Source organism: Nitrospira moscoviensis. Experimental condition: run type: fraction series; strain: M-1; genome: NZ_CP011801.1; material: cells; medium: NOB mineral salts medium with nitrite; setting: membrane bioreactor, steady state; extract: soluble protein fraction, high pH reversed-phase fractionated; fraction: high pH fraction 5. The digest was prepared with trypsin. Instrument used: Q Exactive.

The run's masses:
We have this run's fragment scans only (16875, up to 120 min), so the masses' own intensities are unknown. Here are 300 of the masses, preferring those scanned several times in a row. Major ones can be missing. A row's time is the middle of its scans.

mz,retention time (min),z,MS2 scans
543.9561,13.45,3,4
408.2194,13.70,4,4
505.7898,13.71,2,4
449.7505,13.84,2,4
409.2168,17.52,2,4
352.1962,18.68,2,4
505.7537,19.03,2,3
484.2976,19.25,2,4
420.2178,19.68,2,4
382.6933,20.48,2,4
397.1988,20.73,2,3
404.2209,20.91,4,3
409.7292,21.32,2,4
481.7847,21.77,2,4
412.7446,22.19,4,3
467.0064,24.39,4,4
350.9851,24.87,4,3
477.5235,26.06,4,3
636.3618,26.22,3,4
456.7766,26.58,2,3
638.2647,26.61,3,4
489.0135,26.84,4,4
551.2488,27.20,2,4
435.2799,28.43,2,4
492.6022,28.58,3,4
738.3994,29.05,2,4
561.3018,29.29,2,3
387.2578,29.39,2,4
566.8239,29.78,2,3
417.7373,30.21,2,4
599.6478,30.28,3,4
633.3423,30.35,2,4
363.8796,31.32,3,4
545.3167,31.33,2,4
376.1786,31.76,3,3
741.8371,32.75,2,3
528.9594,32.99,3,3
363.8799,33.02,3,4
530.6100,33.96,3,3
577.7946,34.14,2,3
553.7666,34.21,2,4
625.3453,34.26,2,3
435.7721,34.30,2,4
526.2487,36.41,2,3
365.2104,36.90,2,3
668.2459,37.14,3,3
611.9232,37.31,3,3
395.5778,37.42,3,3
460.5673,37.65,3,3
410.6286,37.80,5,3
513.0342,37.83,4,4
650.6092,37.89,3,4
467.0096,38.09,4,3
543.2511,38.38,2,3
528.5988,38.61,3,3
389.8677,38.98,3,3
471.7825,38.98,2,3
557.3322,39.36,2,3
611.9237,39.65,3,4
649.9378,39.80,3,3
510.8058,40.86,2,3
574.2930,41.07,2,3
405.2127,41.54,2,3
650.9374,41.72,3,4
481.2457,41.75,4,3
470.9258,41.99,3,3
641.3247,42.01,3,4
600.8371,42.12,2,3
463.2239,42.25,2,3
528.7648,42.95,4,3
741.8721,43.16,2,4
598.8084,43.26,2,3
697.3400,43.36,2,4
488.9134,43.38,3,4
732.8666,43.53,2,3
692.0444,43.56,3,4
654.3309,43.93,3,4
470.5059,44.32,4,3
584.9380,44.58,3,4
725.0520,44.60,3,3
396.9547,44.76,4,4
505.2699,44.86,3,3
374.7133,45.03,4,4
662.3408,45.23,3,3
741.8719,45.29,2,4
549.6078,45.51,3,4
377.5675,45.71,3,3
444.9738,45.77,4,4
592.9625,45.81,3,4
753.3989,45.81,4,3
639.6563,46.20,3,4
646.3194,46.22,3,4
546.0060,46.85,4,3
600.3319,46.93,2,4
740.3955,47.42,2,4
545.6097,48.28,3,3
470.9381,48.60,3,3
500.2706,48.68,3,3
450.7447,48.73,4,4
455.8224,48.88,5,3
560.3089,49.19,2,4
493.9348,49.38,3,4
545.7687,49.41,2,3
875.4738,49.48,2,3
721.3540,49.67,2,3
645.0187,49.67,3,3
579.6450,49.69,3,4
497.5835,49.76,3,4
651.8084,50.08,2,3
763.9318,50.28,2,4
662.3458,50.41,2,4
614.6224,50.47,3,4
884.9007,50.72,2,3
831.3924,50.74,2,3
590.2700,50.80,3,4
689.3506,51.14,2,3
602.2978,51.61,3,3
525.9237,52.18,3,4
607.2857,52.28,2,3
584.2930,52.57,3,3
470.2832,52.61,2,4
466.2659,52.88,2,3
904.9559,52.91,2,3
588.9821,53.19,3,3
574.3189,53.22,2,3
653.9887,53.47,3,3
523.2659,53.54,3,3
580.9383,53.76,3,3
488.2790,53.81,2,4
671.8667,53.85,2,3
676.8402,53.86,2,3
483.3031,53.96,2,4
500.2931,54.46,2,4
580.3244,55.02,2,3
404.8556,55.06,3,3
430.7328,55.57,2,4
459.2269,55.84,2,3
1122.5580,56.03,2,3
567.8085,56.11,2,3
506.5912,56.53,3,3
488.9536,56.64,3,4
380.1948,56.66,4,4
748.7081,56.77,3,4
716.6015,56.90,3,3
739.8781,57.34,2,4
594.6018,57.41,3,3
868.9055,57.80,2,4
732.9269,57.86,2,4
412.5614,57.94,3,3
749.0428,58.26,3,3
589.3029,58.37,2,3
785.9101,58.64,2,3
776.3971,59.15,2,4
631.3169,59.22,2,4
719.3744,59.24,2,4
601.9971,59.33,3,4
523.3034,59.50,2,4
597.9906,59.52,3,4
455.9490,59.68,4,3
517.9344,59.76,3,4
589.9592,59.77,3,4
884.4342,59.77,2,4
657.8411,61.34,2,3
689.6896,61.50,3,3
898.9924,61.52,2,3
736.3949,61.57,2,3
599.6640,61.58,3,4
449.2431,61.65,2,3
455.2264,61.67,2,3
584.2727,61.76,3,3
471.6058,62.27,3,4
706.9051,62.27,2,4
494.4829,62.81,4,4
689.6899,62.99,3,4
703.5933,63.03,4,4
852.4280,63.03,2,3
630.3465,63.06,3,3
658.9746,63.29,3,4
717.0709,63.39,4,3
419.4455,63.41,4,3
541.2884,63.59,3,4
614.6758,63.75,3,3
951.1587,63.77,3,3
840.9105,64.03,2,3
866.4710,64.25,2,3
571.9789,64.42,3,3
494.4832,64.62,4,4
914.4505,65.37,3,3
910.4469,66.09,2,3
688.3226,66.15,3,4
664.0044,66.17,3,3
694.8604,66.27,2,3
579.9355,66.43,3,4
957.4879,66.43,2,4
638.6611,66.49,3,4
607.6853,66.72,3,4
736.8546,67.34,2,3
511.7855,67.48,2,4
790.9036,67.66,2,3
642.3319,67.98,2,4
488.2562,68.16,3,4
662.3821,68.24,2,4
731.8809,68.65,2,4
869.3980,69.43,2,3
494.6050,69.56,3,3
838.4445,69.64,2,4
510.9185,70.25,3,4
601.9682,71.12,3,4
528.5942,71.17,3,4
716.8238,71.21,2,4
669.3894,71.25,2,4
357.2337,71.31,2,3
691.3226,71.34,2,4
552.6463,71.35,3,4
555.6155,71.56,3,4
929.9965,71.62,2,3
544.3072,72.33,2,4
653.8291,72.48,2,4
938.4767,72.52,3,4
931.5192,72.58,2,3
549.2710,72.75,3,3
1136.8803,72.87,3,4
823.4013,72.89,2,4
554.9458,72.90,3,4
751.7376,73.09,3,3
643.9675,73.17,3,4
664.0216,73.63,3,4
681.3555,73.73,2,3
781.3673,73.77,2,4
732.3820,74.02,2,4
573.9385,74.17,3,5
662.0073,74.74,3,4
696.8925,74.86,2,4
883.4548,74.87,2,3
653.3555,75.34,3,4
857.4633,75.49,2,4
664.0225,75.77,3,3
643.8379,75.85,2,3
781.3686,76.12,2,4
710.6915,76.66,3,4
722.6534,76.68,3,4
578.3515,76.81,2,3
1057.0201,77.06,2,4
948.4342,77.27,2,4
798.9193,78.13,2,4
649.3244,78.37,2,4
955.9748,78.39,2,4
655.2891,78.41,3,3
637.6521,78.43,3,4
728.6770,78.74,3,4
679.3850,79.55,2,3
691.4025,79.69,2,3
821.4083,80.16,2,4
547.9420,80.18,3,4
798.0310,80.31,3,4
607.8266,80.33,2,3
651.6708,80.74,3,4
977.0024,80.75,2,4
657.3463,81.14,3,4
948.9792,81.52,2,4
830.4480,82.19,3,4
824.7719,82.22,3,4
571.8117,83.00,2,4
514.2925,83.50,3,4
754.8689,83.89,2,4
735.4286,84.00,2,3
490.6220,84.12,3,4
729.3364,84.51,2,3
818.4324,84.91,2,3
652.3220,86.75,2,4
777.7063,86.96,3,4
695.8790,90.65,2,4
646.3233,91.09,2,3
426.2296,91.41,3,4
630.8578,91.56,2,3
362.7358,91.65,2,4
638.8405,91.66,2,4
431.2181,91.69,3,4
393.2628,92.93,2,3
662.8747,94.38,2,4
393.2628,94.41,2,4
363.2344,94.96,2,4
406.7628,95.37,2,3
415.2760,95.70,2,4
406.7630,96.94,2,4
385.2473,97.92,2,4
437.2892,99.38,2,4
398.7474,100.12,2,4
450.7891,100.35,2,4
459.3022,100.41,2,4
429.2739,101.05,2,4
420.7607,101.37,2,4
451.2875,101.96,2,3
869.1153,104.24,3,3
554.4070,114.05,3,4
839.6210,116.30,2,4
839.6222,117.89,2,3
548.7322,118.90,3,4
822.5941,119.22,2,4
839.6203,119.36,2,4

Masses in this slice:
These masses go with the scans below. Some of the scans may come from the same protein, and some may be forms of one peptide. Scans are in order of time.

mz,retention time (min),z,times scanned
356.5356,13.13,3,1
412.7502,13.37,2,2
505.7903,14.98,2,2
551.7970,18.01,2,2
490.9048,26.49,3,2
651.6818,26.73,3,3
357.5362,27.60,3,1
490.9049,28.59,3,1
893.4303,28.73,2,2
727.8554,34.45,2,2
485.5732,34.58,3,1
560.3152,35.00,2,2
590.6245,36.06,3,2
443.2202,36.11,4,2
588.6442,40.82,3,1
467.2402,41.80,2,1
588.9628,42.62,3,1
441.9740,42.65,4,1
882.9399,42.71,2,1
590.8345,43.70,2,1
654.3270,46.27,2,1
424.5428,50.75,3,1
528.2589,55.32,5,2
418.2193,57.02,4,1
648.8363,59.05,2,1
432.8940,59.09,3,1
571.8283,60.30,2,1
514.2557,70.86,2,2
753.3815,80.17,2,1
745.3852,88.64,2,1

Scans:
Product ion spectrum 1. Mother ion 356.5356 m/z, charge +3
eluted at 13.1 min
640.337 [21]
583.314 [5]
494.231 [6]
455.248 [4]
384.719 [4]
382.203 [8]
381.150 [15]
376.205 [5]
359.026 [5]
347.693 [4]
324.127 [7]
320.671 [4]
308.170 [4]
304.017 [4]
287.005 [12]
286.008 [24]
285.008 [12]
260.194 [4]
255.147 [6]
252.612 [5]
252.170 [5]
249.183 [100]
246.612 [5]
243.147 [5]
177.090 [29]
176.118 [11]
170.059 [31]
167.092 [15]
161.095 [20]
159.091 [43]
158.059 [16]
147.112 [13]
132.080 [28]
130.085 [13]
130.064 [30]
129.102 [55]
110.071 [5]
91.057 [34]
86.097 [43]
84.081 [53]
Call: WLKGEH[Carbamidomethyl]IK
Conf.: likely, 70%
Peaks accounted for: 147.112 -> y1, 260.194 -> y2, 583.314 -> y4, 640.337 -> y5, 320.671 -> y5^2+, 384.719 -> y6^2+, 243.147 -> b4^2+, 129.102 -> y1-H2O, 130.085 -> y1-NH3, 376.205 -> y6-NH3^2+, 381.150 -> int GEH[Carbamidomethyl], 494.231 -> int GEH[Carbamidomethyl]I, 84.081 -> imm. K-NH3, 86.097 -> imm. L/I, 110.071 -> imm. H, 159.091 -> imm. W

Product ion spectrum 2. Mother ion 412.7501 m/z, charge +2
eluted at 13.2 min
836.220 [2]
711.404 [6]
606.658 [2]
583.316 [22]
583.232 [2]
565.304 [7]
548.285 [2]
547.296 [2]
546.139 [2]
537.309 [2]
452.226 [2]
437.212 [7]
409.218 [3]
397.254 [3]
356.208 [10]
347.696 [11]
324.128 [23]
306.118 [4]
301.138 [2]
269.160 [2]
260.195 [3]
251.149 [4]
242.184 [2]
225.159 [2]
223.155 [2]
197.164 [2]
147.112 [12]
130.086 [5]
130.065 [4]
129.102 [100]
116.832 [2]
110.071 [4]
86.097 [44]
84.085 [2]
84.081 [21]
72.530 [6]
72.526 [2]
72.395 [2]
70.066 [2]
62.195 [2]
Call: GEHIKIK
Conf.: likely, 80%
Peaks accounted for: 147.112 -> y1, 260.195 -> y2, 324.128 -> b3, 437.212 -> b4, 565.304 -> b5, 129.102 -> y1-H2O, 130.086 -> y1-NH3, 242.184 -> y2-H2O, 306.118 -> b3-H2O, 547.296 -> b5-H2O, 548.285 -> b5-NH3, 409.218 -> a4, 537.309 -> a5, 84.081 -> imm. K-NH3, 86.097 -> imm. L/I, 110.071 -> imm. H

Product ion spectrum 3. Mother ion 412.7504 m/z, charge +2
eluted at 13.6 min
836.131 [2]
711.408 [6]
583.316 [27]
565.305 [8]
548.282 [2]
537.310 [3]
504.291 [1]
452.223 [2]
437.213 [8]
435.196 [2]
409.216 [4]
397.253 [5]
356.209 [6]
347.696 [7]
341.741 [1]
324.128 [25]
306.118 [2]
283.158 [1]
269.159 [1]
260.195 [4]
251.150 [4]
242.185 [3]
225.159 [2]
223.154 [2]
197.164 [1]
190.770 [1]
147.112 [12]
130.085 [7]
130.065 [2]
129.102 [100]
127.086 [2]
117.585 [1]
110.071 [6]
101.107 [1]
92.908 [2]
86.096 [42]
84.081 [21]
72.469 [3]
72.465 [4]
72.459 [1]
Call: GEHIKIK
Conf.: likely, 75%
Peaks accounted for: 147.112 -> y1, 260.195 -> y2, 324.128 -> b3, 437.213 -> b4, 565.305 -> b5, 283.158 -> b5^2+, 129.102 -> y1-H2O, 130.085 -> y1-NH3, 242.185 -> y2-H2O, 306.118 -> b3-H2O, 548.282 -> b5-NH3, 409.216 -> a4, 537.310 -> a5, 84.081 -> imm. K-NH3, 86.096 -> imm. L/I, 101.107 -> imm. K, 110.071 -> imm. H

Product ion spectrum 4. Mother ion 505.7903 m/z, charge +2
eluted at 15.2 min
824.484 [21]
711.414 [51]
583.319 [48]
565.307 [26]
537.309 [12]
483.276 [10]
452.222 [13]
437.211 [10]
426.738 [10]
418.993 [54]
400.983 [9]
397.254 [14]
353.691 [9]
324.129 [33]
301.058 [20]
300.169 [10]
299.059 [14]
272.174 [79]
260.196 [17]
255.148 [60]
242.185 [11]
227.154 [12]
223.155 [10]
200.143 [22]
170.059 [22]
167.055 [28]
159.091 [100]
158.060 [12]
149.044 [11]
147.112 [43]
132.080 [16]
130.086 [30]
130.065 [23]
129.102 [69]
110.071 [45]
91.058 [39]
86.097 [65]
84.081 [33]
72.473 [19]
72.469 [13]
Call: WLKGEHIK
Conf.: confident, 99%
Peaks accounted for: 147.112 -> y1, 260.196 -> y2, 397.254 -> y3, 583.319 -> y5, 711.414 -> y6, 300.169 -> b2, 129.102 -> y1-H2O, 130.086 -> y1-NH3, 242.185 -> y2-H2O, 565.307 -> y5-H2O, 272.174 -> a2, 324.129 -> int GEH, 437.211 -> int GEHI, 452.222 -> int KGEH, 84.081 -> imm. K-NH3, 86.097 -> imm. L/I, 110.071 -> imm. H, 159.091 -> imm. W

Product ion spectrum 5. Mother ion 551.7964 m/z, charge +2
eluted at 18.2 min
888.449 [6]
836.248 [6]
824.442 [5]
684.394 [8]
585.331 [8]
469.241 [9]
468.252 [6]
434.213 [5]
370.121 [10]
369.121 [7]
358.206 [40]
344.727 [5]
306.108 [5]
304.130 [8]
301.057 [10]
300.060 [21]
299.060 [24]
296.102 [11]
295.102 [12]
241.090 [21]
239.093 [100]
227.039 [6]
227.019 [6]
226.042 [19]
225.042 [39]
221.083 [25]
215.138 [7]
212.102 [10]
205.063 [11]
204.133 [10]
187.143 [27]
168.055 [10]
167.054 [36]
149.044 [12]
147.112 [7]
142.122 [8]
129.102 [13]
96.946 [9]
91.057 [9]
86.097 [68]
Call: ITGM[Oxidation]VVQPNK
Conf.: confident, 99%
Peaks accounted for: 147.112 -> y1, 358.206 -> y3, 585.331 -> y5, 684.394 -> y6, 888.449 -> y8, 215.138 -> b2, 129.102 -> y1-H2O, 468.252 -> y4-H2O, 469.241 -> y4-NH3, 824.442 -> b8-H2O, 187.143 -> a2, 304.130 -> int GM[Oxidation]V, 306.108 -> int TGM[Oxidation], 86.097 -> imm. L/I

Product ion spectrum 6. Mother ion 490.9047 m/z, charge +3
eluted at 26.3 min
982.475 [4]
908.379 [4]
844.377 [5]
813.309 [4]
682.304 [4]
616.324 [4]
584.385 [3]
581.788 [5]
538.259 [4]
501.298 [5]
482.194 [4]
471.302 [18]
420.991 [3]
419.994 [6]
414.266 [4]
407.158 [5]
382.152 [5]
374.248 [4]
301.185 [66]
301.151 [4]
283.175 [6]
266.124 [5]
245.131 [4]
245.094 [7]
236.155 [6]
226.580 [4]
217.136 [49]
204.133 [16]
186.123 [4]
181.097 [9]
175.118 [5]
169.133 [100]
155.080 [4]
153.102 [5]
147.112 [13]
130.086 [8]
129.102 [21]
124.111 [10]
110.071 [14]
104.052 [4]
Call: LMPM[Oxidation]HQTDSLPGK
Conf.: probable, 95%
Peaks accounted for: 147.112 -> y1, 204.133 -> y2, 301.185 -> y3, 414.266 -> y4, 501.298 -> y5, 616.324 -> y6, 982.475 -> y9, 245.131 -> b2, 129.102 -> y1-H2O, 130.086 -> y1-NH3, 186.123 -> y2-H2O, 283.175 -> y3-H2O, 217.136 -> a2, 155.080 -> int PG, 245.094 -> int PM[Oxidation], 266.124 -> int HQ, 382.152 -> int PM[Oxidation]H, 482.194 -> int HQTD, 104.052 -> imm. M, 110.071 -> imm. H

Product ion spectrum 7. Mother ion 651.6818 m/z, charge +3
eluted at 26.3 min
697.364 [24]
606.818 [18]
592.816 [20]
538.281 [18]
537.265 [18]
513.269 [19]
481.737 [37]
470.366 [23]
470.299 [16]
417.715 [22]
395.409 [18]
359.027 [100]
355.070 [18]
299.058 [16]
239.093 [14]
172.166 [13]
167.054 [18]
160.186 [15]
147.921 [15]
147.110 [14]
Call: RTPGVGEHQLHINPQAAK
Conf.: probable, 90%
Peaks accounted for: 147.110 -> y1, 697.364 -> b7, 417.715 -> b8^2+, 481.737 -> b9^2+, 538.281 -> b10^2+, 606.818 -> b11^2+

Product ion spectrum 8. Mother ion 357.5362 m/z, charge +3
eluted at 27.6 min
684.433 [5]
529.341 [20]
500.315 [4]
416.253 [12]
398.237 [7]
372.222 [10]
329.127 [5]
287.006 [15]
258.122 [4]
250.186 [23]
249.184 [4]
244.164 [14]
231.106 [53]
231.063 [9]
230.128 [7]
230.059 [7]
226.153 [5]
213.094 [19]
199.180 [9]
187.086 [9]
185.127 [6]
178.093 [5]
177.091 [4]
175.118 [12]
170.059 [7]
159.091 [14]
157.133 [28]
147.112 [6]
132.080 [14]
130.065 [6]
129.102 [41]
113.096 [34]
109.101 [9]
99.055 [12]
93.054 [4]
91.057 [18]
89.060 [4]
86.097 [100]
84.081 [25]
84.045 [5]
Call: AWEALKGAPK
Conf.: confident, 99%
Peaks accounted for: 147.112 -> y1, 244.164 -> y2, 372.222 -> y4, 500.315 -> y5, 684.433 -> y7, 258.122 -> b2, 129.102 -> y1-H2O, 226.153 -> y2-H2O, 398.237 -> y8-H2O^2+, 230.128 -> a2, 84.045 -> imm. E-H2O, 84.081 -> imm. K-NH3, 86.097 -> imm. L/I, 159.091 -> imm. W

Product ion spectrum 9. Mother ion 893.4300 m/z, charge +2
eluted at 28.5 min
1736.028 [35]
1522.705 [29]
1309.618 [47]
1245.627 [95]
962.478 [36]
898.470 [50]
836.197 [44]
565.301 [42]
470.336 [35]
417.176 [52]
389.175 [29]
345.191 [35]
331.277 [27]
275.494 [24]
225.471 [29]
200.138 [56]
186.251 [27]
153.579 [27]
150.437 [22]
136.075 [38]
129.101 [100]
Call: AKYNPSYPYHVTM[Oxidation]AK
Conf.: probable, 90%
Peaks accounted for: 565.301 -> y5, 962.478 -> y8, 1309.618 -> y11, 200.138 -> b2, 129.101 -> y1-H2O, 1245.627 -> y11-CH4SO, 345.191 -> b3-H2O, 136.075 -> imm. Y

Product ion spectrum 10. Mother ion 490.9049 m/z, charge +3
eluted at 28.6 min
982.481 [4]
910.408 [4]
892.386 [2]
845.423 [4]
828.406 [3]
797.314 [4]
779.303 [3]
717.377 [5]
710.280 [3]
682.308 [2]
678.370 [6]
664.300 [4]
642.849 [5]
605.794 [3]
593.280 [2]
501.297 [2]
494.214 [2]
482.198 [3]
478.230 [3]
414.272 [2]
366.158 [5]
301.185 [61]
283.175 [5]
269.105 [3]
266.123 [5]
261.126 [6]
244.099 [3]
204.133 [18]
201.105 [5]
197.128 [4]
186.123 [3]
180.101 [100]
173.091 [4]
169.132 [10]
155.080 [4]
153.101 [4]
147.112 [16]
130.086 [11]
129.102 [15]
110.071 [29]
Same precursor as scan 6, but 2 min later. A modification may sit on another residue here, which would move the fragments between the two sites. Recurring here: scan 6's y1, y2, y3, y4, y5 and y9.
Call: LM[Oxidation]PMHQTDSLPGK
Conf.: confident, 99%
Peaks accounted for: 147.112 -> y1, 204.133 -> y2, 301.185 -> y3, 414.272 -> y4, 501.297 -> y5, 717.377 -> y7, 845.423 -> y8, 982.481 -> y9, 605.794 -> y11^2+, 261.126 -> b2, 129.102 -> y1-H2O, 130.086 -> y1-NH3, 186.123 -> y2-H2O, 283.175 -> y3-H2O, 828.406 -> y8-NH3, 197.128 -> b2-CH4SO, 155.080 -> int PG, 266.123 -> int HQ, 269.105 -> int MH, 366.158 -> int PMH, 482.198 -> int HQTD, 494.214 -> int PMHQ, 110.071 -> imm. H

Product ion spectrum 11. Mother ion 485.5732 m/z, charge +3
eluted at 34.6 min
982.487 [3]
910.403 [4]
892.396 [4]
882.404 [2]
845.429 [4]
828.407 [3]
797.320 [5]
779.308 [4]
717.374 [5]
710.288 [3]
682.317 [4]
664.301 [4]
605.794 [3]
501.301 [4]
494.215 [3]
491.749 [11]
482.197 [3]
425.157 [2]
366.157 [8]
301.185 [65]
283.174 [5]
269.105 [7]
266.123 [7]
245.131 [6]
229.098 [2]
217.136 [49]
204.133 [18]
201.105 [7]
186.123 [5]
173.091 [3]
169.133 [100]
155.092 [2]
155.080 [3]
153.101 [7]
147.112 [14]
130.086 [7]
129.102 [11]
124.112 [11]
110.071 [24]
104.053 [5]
Against scan 6, the neutral mass is about 15.99 Da lighter. The peaks in common include that scan's b2, y1, y2, y3, y5 and y9.
Call: LMPMHQTDSLPGK
Conf.: confident, 99%
Peaks accounted for: 147.112 -> y1, 204.133 -> y2, 301.185 -> y3, 501.301 -> y5, 717.374 -> y7, 845.429 -> y8, 982.487 -> y9, 491.749 -> y9^2+, 605.794 -> y11^2+, 245.131 -> b2, 129.102 -> y1-H2O, 130.086 -> y1-NH3, 186.123 -> y2-H2O, 283.174 -> y3-H2O, 828.407 -> y8-NH3, 217.136 -> a2, 155.080 -> int PG, 201.105 -> int MP-CO, 229.098 -> int MP, 266.123 -> int HQ, 269.105 -> int MH, 366.157 -> int PMH, 482.197 -> int HQTD, 494.215 -> int PMHQ, 710.288 -> int PMHQTD, 104.053 -> imm. M, 110.071 -> imm. H

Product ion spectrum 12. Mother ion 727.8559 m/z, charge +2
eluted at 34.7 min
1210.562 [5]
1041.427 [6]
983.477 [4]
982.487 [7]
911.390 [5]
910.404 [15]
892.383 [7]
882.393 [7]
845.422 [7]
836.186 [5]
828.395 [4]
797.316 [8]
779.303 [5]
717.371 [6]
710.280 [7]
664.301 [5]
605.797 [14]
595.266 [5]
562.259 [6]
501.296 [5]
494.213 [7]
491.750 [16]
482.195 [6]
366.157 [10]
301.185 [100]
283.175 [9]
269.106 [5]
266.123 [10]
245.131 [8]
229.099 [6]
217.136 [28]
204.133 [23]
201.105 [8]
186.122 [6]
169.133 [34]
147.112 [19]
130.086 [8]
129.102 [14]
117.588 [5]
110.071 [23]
The same neutral mass as scan 11, in a different charge state and at about the same time. The peaks in common include scan 11's y2, y3, y5, y7, y8, y9, y9^2+ and y11^2+.
Call: LMPMHQTDSLPGK
Conf.: confident, 99%
Peaks accounted for: 147.112 -> y1, 204.133 -> y2, 301.185 -> y3, 501.296 -> y5, 717.371 -> y7, 845.422 -> y8, 982.487 -> y9, 491.750 -> y9^2+, 605.797 -> y11^2+, 245.131 -> b2, 1041.427 -> b9, 129.102 -> y1-H2O, 130.086 -> y1-NH3, 186.122 -> y2-H2O, 283.175 -> y3-H2O, 828.395 -> y8-NH3, 217.136 -> a2, 201.105 -> int MP-CO, 229.099 -> int MP, 266.123 -> int HQ, 269.106 -> int MH, 366.157 -> int PMH, 482.195 -> int HQTD, 494.213 -> int PMHQ, 595.266 -> int PMHQT, 110.071 -> imm. H

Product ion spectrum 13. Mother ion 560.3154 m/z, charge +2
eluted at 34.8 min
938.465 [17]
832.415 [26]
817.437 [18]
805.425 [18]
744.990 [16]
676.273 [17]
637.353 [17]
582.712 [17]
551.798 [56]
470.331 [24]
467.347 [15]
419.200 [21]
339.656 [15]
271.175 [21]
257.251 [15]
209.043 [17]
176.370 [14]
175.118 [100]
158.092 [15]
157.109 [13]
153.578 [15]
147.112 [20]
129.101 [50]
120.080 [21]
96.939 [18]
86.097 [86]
Call: RFDQTALIR
Conf.: probable, 90%
Peaks accounted for: 175.118 -> y1, 419.200 -> b3, 832.415 -> b7, 157.109 -> y1-H2O, 158.092 -> y1-NH3, 271.175 -> y2-NH3, 551.798 -> precursor-NH3^2+, 86.097 -> imm. L/I, 120.080 -> imm. F

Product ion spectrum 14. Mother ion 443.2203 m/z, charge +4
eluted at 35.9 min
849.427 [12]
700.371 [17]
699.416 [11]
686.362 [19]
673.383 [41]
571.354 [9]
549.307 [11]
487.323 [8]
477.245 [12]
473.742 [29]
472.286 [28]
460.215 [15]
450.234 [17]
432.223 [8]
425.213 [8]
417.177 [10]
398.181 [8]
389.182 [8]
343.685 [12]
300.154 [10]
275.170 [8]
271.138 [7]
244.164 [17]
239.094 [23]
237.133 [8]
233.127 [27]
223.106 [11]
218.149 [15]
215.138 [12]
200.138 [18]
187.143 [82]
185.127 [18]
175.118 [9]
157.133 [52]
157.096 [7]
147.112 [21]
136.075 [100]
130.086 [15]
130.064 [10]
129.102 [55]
Call: AKYNPSYPYHVTMAK
Conf.: confident, 99%
Peaks accounted for: 147.112 -> y1, 218.149 -> y2, 450.234 -> y4, 549.307 -> y5, 686.362 -> y6, 343.685 -> y6^2+, 849.427 -> y7, 425.213 -> y7^2+, 473.742 -> y8^2+, 200.138 -> b2, 477.245 -> b4, 129.102 -> y1-H2O, 130.086 -> y1-NH3, 432.223 -> y4-H2O, 460.215 -> b4-NH3, 398.181 -> int PYH, 136.075 -> imm. Y

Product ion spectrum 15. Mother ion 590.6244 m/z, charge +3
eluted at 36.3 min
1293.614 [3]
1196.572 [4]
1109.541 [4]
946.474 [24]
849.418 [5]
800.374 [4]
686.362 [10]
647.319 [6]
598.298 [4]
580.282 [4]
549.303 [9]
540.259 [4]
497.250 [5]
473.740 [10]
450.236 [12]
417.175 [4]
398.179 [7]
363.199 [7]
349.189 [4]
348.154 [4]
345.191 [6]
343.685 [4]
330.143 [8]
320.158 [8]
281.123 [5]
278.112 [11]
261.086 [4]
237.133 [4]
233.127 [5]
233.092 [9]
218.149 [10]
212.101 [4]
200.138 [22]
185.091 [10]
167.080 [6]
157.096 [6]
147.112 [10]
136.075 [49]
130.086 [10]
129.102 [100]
The same neutral mass as scan 14, at another charge and at about the same time. The peaks in common include scan 14's y1, y2, y4, y5, y6, y6^2+, y7 and y8^2+.
Call: AKYNPSYPYHVTMAK
Conf.: confident, 99%
Peaks accounted for: 147.112 -> y1, 218.149 -> y2, 349.189 -> y3, 450.236 -> y4, 549.303 -> y5, 686.362 -> y6, 343.685 -> y6^2+, 849.418 -> y7, 946.474 -> y8, 473.740 -> y8^2+, 1109.541 -> y9, 1196.572 -> y10, 1293.614 -> y11, 647.319 -> y11^2+, 200.138 -> b2, 363.199 -> b3, 129.102 -> y1-H2O, 130.086 -> y1-NH3, 345.191 -> b3-H2O, 157.096 -> int PS-CO, 167.080 -> int PS-H2O, 185.091 -> int PS, 212.101 -> int NP, 237.133 -> int HV, 278.112 -> int YN, 330.143 -> int PSY-H2O, 348.154 -> int PSY, 398.179 -> int PYH, 497.250 -> int PYHV, 598.298 -> int PYHVT, 136.075 -> imm. Y

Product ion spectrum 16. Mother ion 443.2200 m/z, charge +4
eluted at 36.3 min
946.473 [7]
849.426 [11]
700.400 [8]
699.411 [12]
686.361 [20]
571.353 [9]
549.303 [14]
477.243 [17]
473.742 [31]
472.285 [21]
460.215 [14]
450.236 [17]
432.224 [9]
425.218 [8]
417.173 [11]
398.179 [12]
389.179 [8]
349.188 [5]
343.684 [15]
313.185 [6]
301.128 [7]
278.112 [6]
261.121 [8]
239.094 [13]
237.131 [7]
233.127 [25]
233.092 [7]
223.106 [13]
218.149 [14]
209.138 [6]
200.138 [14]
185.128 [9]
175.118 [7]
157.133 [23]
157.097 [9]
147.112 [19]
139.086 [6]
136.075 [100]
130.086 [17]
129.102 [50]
The same neutral mass as scan 15, in a different charge state and at about the same time. Recurring here: scan 15's y3, y4, y5, y6, y6^2+, y7, y8 and y8^2+.
Call: AKYNPSYPYHVTMAK
Conf.: confident, 99%
Peaks accounted for: 147.112 -> y1, 218.149 -> y2, 349.188 -> y3, 450.236 -> y4, 549.303 -> y5, 686.361 -> y6, 343.684 -> y6^2+, 849.426 -> y7, 425.218 -> y7^2+, 946.473 -> y8, 473.742 -> y8^2+, 200.138 -> b2, 477.243 -> b4, 129.102 -> y1-H2O, 130.086 -> y1-NH3, 432.224 -> y4-H2O, 460.215 -> b4-NH3, 209.138 -> int HV-CO, 233.092 -> int TM, 233.127 -> int YP-CO, 237.131 -> int HV, 261.121 -> int YP, 278.112 -> int YN, 301.128 -> int YH, 398.179 -> int PYH, 136.075 -> imm. Y
Probable second peptide in the scan: ALQVPTVR, 2+, precursor 442.27. Ions: 175.118 -> y1, 185.128 -> b2, 313.185 -> b3, 472.285 -> y4, 571.353 -> y5, 699.411 -> y6

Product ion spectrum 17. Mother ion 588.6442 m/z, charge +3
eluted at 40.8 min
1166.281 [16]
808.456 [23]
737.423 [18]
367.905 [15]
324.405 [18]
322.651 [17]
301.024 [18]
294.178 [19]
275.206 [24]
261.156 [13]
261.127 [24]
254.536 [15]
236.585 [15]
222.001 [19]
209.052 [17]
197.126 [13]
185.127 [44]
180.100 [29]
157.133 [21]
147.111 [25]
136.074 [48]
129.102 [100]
Call: SGKDQQQALAFLSDKK
Conf.: probable, 90%
Peaks accounted for: 147.111 -> y1, 275.206 -> y2, 737.423 -> y6, 808.456 -> y7, 322.651 -> b6^2+, 129.102 -> y1-H2O

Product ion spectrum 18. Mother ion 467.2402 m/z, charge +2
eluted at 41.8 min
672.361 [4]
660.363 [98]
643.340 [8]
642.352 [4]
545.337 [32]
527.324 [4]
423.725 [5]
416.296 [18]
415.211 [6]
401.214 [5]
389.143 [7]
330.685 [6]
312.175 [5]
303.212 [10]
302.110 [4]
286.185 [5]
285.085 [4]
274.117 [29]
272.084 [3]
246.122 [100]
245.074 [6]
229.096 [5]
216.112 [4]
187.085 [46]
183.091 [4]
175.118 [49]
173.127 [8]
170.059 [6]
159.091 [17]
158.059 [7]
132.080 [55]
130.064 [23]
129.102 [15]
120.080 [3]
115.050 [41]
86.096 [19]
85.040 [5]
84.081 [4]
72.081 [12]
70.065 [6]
Call: SWDEIKR
Conf.: confident, 99%
Peaks accounted for: 175.118 -> y1, 303.212 -> y2, 416.296 -> y3, 545.337 -> y4, 660.363 -> y5, 330.685 -> y5^2+, 423.725 -> y6^2+, 274.117 -> b2, 389.143 -> b3, 286.185 -> y2-NH3, 527.324 -> y4-H2O, 642.352 -> y5-H2O, 643.340 -> y5-NH3, 415.211 -> y6-NH3^2+, 246.122 -> a2, 245.074 -> int DE, 302.110 -> int WD, 84.081 -> imm. K-NH3, 86.096 -> imm. L/I, 159.091 -> imm. W

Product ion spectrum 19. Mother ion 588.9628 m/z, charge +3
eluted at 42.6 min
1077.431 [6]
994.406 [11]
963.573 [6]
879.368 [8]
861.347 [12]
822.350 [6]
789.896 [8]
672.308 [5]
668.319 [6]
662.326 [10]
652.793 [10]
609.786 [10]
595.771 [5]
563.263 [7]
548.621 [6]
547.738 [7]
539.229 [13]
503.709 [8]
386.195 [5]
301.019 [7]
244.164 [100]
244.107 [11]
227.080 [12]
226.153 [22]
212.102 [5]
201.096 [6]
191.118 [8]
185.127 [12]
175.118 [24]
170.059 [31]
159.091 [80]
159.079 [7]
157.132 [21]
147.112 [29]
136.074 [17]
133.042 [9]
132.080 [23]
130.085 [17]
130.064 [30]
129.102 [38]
Call: WGYQVDHHAINTVPK
Conf.: probable, 90%
Peaks accounted for: 147.112 -> y1, 244.164 -> y2, 789.896 -> y14^2+, 244.107 -> b2, 547.738 -> b9^2+, 129.102 -> y1-H2O, 130.085 -> y1-NH3, 226.153 -> y2-H2O, 503.709 -> b8-NH3^2+, 539.229 -> b9-NH3^2+, 595.771 -> b10-NH3^2+, 652.793 -> b11-NH3^2+, 157.132 -> int AI-CO, 185.127 -> int AI, 136.074 -> imm. Y, 159.091 -> imm. W

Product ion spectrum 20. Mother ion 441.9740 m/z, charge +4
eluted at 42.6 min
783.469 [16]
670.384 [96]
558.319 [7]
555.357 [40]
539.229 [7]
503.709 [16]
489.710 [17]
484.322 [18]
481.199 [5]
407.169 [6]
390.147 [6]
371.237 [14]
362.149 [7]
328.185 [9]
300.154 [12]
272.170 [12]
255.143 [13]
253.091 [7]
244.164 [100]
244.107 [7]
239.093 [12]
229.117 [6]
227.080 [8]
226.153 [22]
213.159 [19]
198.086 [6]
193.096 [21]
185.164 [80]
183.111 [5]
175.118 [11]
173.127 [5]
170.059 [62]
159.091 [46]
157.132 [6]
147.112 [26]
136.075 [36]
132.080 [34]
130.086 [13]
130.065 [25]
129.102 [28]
Same neutral mass as scan 19, at another charge and at about the same time. Recurring here: scan 19's b2, y1 and y2.
Call: WGYQVDHHAINTVPK
Conf.: probable, 90%
Peaks accounted for: 147.112 -> y1, 244.164 -> y2, 558.319 -> y5, 244.107 -> b2, 407.169 -> b3, 129.102 -> y1-H2O, 130.086 -> y1-NH3, 226.153 -> y2-H2O, 503.709 -> b8-NH3^2+, 539.229 -> b9-NH3^2+, 390.147 -> int DHH, 136.075 -> imm. Y, 159.091 -> imm. W
Probable second peptide in the scan: VLDAIVPR, 2+, precursor 441.77. Ions: 175.118 -> y1, 213.159 -> b2, 272.170 -> y2, 328.185 -> b3, 371.237 -> y3, 484.322 -> y4, 555.357 -> y5, 670.384 -> y6, 783.469 -> y7

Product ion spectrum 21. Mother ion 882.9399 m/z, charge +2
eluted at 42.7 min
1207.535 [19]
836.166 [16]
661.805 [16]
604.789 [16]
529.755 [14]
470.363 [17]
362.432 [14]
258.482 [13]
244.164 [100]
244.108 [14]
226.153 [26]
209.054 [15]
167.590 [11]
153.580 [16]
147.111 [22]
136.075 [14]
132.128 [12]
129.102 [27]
The same neutral mass as scan 19, at another charge and at about the same time. Shared peaks include that scan's b2, y1 and y2.
Call: WGYQVDHHAINTVPK
Conf.: possible, 60%
Peaks accounted for: 147.111 -> y1, 244.164 -> y2, 244.108 -> b2, 129.102 -> y1-H2O, 226.153 -> y2-H2O, 136.075 -> imm. Y

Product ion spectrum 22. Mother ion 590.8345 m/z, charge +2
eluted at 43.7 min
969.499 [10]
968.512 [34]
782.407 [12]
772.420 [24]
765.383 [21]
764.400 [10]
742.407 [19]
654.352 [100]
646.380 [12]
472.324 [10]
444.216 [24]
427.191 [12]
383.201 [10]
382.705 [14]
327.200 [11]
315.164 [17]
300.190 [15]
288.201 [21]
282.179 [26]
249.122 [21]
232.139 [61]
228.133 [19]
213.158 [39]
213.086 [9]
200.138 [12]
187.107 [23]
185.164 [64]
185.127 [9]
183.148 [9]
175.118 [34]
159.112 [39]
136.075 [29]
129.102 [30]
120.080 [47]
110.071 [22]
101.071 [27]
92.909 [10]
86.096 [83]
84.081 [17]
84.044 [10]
Call: LVSVQPLPDGR
Conf.: confident, 99%
Peaks accounted for: 175.118 -> y1, 232.139 -> y2, 444.216 -> y4, 654.352 -> y6, 782.407 -> y7, 968.512 -> y9, 213.158 -> b2, 300.190 -> b3, 427.191 -> y4-NH3, 764.400 -> y7-H2O, 765.383 -> y7-NH3, 382.705 -> y7-H2O^2+, 282.179 -> b3-H2O, 185.164 -> a2, 159.112 -> int VS-CO, 187.107 -> int VS, 200.138 -> int VQ-CO, 213.086 -> int PD, 228.133 -> int VQ, 315.164 -> int SVQ, 84.044 -> imm. Q-NH3, 86.096 -> imm. L/I, 101.071 -> imm. Q

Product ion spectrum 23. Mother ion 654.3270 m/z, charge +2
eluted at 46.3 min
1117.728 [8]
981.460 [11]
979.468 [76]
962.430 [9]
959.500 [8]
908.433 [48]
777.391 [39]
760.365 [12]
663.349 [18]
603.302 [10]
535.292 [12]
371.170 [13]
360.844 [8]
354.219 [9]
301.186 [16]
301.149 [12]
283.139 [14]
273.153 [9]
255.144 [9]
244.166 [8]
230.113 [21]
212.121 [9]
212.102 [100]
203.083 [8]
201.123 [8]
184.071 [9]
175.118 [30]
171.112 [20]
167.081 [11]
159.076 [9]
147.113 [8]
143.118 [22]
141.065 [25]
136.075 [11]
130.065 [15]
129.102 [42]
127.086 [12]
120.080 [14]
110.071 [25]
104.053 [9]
Call: GTAVAMNQFNVR
Conf.: confident, 99%
Peaks accounted for: 175.118 -> y1, 535.292 -> y4, 663.349 -> y5, 777.391 -> y6, 908.433 -> y7, 979.468 -> y8, 159.076 -> b2, 230.113 -> b3, 760.365 -> y6-NH3, 962.430 -> y8-NH3, 141.065 -> b2-H2O, 212.102 -> b3-H2O, 143.118 -> int AV-CO, 171.112 -> int AV, 203.083 -> int AM, 104.053 -> imm. M, 120.080 -> imm. F

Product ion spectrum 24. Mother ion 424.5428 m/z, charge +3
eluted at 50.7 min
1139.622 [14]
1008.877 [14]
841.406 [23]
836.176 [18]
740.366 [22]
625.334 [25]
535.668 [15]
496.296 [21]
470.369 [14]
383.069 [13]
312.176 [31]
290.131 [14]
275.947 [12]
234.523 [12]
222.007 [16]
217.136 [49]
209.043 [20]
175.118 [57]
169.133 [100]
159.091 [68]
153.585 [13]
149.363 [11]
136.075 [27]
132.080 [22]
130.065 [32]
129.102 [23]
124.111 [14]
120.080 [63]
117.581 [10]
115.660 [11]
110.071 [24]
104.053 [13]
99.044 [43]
Call: LMWTDEALHR
Conf.: confident, 99%
Peaks accounted for: 175.118 -> y1, 312.176 -> y2, 496.296 -> y4, 625.334 -> y5, 740.366 -> y6, 841.406 -> y7, 217.136 -> a2, 104.053 -> imm. M, 110.071 -> imm. H, 159.091 -> imm. W

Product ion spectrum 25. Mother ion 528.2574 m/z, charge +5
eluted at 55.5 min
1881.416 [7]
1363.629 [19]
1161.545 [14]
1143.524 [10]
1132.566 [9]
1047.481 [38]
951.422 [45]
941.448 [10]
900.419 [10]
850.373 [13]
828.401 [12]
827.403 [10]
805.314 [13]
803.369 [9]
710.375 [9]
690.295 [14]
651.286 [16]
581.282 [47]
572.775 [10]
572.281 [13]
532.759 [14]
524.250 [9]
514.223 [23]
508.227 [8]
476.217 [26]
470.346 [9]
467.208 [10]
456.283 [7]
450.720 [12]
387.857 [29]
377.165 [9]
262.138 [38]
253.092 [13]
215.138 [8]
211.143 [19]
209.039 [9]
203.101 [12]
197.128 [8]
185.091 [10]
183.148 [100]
Call: TTNPFVRPDDYGIPITAQHHDDK
Conf.: confident, 99%
Peaks accounted for: 262.138 -> y2, 377.165 -> y3, 514.223 -> y4, 651.286 -> y5, 850.373 -> y7, 951.422 -> y8, 476.217 -> y8^2+, 532.759 -> y9^2+, 1161.545 -> y10, 581.282 -> y10^2+, 387.857 -> y10^3+, 203.101 -> b2, 1143.524 -> b10, 572.281 -> b10^2+, 1363.629 -> b12, 467.208 -> y8-H2O^2+, 1047.481 -> y9-NH3, 524.250 -> y9-NH3^2+, 572.775 -> y10-NH3^2+, 185.091 -> b2-H2O, 183.148 -> int IP-CO, 197.128 -> int IT-H2O, 211.143 -> int IP, 215.138 -> int IT, 253.092 -> int HD

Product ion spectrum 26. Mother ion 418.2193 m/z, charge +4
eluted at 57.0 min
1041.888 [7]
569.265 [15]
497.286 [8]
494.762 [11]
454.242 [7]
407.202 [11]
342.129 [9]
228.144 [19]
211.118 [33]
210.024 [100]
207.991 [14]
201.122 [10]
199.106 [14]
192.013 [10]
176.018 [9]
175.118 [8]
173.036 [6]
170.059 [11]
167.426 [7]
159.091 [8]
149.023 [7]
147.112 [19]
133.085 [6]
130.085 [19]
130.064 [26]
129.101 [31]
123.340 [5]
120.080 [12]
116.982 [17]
Call: ARPEDIDRAWEALK
Conf.: probable, 90%
Peaks accounted for: 147.112 -> y1, 494.762 -> y8^2+, 228.144 -> b2, 454.242 -> b4, 569.265 -> b5, 129.101 -> y1-H2O, 130.085 -> y1-NH3, 211.118 -> b2-NH3, 342.129 -> int PED, 159.091 -> imm. W

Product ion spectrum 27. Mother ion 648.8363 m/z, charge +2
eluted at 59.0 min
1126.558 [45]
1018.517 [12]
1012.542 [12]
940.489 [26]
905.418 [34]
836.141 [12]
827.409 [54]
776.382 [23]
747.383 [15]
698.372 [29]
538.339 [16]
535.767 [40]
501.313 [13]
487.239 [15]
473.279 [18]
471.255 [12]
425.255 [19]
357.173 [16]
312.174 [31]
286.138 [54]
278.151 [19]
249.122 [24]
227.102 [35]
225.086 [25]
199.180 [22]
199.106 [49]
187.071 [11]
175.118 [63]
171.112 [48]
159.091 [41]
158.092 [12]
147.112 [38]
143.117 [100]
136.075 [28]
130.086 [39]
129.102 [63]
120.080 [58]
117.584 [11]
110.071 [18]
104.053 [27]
Call: AVDALEC[Carbamidomethyl]LIHR
Conf.: confident, 99%
Peaks accounted for: 175.118 -> y1, 312.174 -> y2, 425.255 -> y3, 538.339 -> y4, 698.372 -> y5, 827.409 -> y6, 940.489 -> y7, 1126.558 -> y9, 171.112 -> b2, 286.138 -> b3, 357.173 -> b4, 158.092 -> y1-NH3, 143.117 -> a2, 187.071 -> int DA, 110.071 -> imm. H

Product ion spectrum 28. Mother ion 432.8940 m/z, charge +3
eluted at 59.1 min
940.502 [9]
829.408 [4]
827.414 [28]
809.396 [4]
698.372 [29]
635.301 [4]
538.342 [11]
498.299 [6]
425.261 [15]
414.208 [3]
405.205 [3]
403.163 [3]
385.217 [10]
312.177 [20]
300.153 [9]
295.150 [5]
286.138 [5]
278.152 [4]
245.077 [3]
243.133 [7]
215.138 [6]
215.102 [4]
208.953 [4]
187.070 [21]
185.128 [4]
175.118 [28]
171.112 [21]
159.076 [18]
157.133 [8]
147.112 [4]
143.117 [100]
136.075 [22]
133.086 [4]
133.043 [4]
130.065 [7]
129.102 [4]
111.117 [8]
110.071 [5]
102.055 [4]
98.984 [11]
Same neutral mass as scan 27, at another charge and at about the same time. Recurring here: scan 27's b3, y1, y2, y3, y4, y5, y6 and y7.
Call: AVDALEC[Carbamidomethyl]LIHR
Conf.: confident, 99%
Peaks accounted for: 175.118 -> y1, 312.177 -> y2, 425.261 -> y3, 538.342 -> y4, 698.372 -> y5, 827.414 -> y6, 414.208 -> y6^2+, 940.502 -> y7, 171.112 -> b2, 286.138 -> b3, 295.150 -> y2-NH3, 809.396 -> y6-H2O, 405.205 -> y6-H2O^2+, 143.117 -> a2, 157.133 -> int AL-CO, 159.076 -> int DA-CO, 185.128 -> int AL, 187.070 -> int DA, 215.102 -> int VD, 215.138 -> int LE-CO, 243.133 -> int LE, 300.153 -> int DAL, 403.163 -> int LEC[Carbamidomethyl], 102.055 -> imm. E, 110.071 -> imm. H, 133.043 -> imm. C(cam)

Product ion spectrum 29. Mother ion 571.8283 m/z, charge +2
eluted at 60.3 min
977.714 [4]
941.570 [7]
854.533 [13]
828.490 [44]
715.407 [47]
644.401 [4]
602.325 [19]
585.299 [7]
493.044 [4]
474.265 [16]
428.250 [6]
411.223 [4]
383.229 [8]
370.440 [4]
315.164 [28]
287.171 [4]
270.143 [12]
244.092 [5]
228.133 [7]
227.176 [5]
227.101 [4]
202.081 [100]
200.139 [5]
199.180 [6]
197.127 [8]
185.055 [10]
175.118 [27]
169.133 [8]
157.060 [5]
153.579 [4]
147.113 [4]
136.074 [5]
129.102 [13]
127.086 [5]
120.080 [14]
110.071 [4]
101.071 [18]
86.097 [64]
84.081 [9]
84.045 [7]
Call: SNILLQGLER
Conf.: confident, 99%
Peaks accounted for: 175.118 -> y1, 474.265 -> y4, 602.325 -> y5, 715.407 -> y6, 828.490 -> y7, 941.570 -> y8, 202.081 -> b2, 315.164 -> b3, 428.250 -> b4, 585.299 -> y5-NH3, 185.055 -> b2-NH3, 411.223 -> b4-NH3, 287.171 -> a3, 199.180 -> int IL-CO, 200.139 -> int NI-CO, 227.176 -> int IL, 228.133 -> int NI, 84.045 -> imm. E-H2O, 86.097 -> imm. L/I, 101.071 -> imm. Q

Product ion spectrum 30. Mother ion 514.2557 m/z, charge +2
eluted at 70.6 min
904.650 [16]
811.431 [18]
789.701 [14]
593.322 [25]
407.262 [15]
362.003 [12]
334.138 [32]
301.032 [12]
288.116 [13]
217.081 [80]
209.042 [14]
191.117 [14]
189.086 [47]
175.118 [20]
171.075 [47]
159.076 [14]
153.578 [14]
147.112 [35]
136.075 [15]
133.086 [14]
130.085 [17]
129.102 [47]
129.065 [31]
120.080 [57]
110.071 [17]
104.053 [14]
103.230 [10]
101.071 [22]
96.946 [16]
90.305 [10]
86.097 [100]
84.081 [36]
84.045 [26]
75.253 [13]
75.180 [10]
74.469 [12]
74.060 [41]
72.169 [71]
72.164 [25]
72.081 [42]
Call: TDAFADFLK
Conf.: confident, 99%
Peaks accounted for: 147.112 -> y1, 407.262 -> y3, 593.322 -> y5, 811.431 -> y7, 217.081 -> b2, 288.116 -> b3, 129.102 -> y1-H2O, 130.085 -> y1-NH3, 74.060 -> a1, 189.086 -> a2, 334.138 -> int DAF, 84.081 -> imm. K-NH3, 86.097 -> imm. L/I, 120.080 -> imm. F

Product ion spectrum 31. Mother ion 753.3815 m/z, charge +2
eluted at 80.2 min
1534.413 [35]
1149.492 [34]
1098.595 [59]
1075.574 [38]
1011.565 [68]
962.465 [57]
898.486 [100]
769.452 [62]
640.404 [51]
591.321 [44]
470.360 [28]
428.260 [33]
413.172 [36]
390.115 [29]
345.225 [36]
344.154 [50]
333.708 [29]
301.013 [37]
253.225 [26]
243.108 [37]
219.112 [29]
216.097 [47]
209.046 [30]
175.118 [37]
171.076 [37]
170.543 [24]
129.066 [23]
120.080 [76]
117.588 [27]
Call: AGNTSLEEIVM[Oxidation]GLR
Conf.: confident, 99%
Peaks accounted for: 175.118 -> y1, 345.225 -> y3, 591.321 -> y5, 1075.574 -> y9, 129.066 -> b2, 243.108 -> b3, 344.154 -> b4, 428.260 -> y4-CH4SO, 769.452 -> y7-CH4SO, 413.172 -> b5-H2O

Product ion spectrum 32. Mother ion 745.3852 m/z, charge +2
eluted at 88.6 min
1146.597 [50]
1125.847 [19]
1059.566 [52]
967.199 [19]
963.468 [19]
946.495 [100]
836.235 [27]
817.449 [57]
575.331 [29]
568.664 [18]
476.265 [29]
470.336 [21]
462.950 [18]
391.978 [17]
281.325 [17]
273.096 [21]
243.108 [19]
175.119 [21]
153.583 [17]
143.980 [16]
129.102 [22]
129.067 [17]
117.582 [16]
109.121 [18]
Compared with scan 31, the neutral mass is about 15.99 Da lighter. Recurring here: that scan's b2, b3 and y1. Shifted by that mass: that scan's y5 to 575.331, y9 to 1059.566.
Call: AGNTSLEEIVMGLR
Conf.: confident, 99%
Peaks accounted for: 175.119 -> y1, 476.265 -> y4, 575.331 -> y5, 817.449 -> y7, 946.495 -> y8, 1059.566 -> y9, 1146.597 -> y10, 129.067 -> b2, 243.108 -> b3

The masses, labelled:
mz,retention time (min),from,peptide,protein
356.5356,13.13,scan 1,WLKGEH[Carbamidomethyl]IK (uncertain),"Putative Nitrite oxidoreductase, alpha subunit (A0A0K2GJY5), if the peptide is right"
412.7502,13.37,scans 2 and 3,GEHIKIK (uncertain),"Putative Nitrite oxidoreductase, alpha subunit (A0A0K2GJY5), if the peptide is right"
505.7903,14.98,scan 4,WLKGEHIK,"Putative Nitrite oxidoreductase, alpha subunit (A0A0K2GJY5)"
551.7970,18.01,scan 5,ITGM[Oxidation]VVQPNK,leuA
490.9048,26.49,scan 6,LMPM[Oxidation]HQTDSLPGK,"Putative Nitrite oxidoreductase, alpha subunit (A0A0K2GJY5)"
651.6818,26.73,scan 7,RTPGVGEHQLHINPQAAK,"Putative Nitrite oxidoreductase, alpha subunit (A0A0K2GJY5)"
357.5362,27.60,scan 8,AWEALKGAPK,leuA
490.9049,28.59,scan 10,LM[Oxidation]PMHQTDSLPGK,"Putative Nitrite oxidoreductase, alpha subunit (A0A0K2GJY5)"
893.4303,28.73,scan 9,AKYNPSYPYHVTM[Oxidation]AK,"Putative Nitrite oxidoreductase, alpha subunit (A0A0K2GJY5)"
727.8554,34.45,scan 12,LMPMHQTDSLPGK,"Putative Nitrite oxidoreductase, alpha subunit (A0A0K2GJY5)"
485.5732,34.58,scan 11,LMPMHQTDSLPGK,"Putative Nitrite oxidoreductase, alpha subunit (A0A0K2GJY5)"
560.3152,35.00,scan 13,RFDQTALIR,"Putative (Glutamate-ammonia-ligase) adenylyltransferase, subunit A (Modular protein) (A0A0K2GAU2)"
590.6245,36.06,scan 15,AKYNPSYPYHVTMAK,"Putative Nitrite oxidoreductase, alpha subunit (A0A0K2GJY5)"
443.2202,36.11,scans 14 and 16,AKYNPSYPYHVTMAK,"Putative Nitrite oxidoreductase, alpha subunit (A0A0K2GJY5)"
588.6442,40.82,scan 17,SGKDQQQALAFLSDKK,"Putative (Glutamate-ammonia-ligase) adenylyltransferase, subunit A (Modular protein) (A0A0K2GAU2)"
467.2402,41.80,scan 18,SWDEIKR,"Putative Nitrite oxidoreductase, alpha subunit (A0A0K2GJY5)"
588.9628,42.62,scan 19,WGYQVDHHAINTVPK,"Putative Nitrite oxidoreductase, alpha subunit (A0A0K2GJY5)"
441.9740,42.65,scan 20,WGYQVDHHAINTVPK,"Putative Nitrite oxidoreductase, alpha subunit (A0A0K2GJY5)"
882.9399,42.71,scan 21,WGYQVDHHAINTVPK (uncertain),"Putative Nitrite oxidoreductase, alpha subunit (A0A0K2GJY5), if the peptide is right"
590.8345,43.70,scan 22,LVSVQPLPDGR,"Putative Peptidase S16, lon-like (A0A0K2G8J8)"
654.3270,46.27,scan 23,GTAVAMNQFNVR,pth
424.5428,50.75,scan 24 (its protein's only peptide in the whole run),LMWTDEALHR,Light-independent protochlorophyllide reductase subunit B-like C-terminal domain-containing protein (A0A0K2GGS8) (rests on one peptide)
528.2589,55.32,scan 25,TTNPFVRPDDYGIPITAQHHDDK,"Putative Nitrite oxidoreductase, alpha subunit (A0A0K2GJY5)"
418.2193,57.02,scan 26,ARPEDIDRAWEALK,leuA
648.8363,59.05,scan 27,AVDALEC[Carbamidomethyl]LIHR,pth
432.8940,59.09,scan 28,AVDALEC[Carbamidomethyl]LIHR,pth
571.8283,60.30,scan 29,SNILLQGLER,"Putative Peptidase S16, lon-like (A0A0K2G8J8)"
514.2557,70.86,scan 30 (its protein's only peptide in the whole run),TDAFADFLK,Uncharacterized protein (A0A0K2G737) (rests on one peptide)
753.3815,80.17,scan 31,AGNTSLEEIVM[Oxidation]GLR,leuA
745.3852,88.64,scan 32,AGNTSLEEIVMGLR,leuA

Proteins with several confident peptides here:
- Scans 4, 6, 7, 9, 10, 11, 12, 14, 15, 16, 18, 19, 20 and 25: 7 peptides of Putative Nitrite oxidoreductase, alpha subunit (NITMOv2_4538, A0A0K2GJY5). These scans cover residues 859-881, 889-895, 944-961, 1001-1015, 1061-1073, 1082-1096 and 1135-1142 of its 1145 residues. Scans 1, 2, 3 and 21 may belong here too.
- Scans 5, 8, 26, 31 and 32: 4 peptides of 2-isopropylmalate synthase (leuA, A0A0K2G8K3). These scans cover residues 76-93, 236-249 and 276-285 of its 514 residues.
- Scans 13 and 17: 2 peptides of Putative (Glutamate-ammonia-ligase) adenylyltransferase, subunit A (Modular protein) (NITMOv2_1289, A0A0K2GAU2). These scans cover residues 41-49 and 316-331 of its 751 residues.
- Scans 22 and 29: 2 peptides of Putative Peptidase S16, lon-like (NITMOv2_0466, A0A0K2G8J8). These scans cover residues 95-115 of its 230 residues.
- Scans 23, 27 and 28: 2 peptides of Peptidyl-tRNA hydrolase (pth, A0A0K2G8A0). These scans cover residues 164-186 of its 193 residues.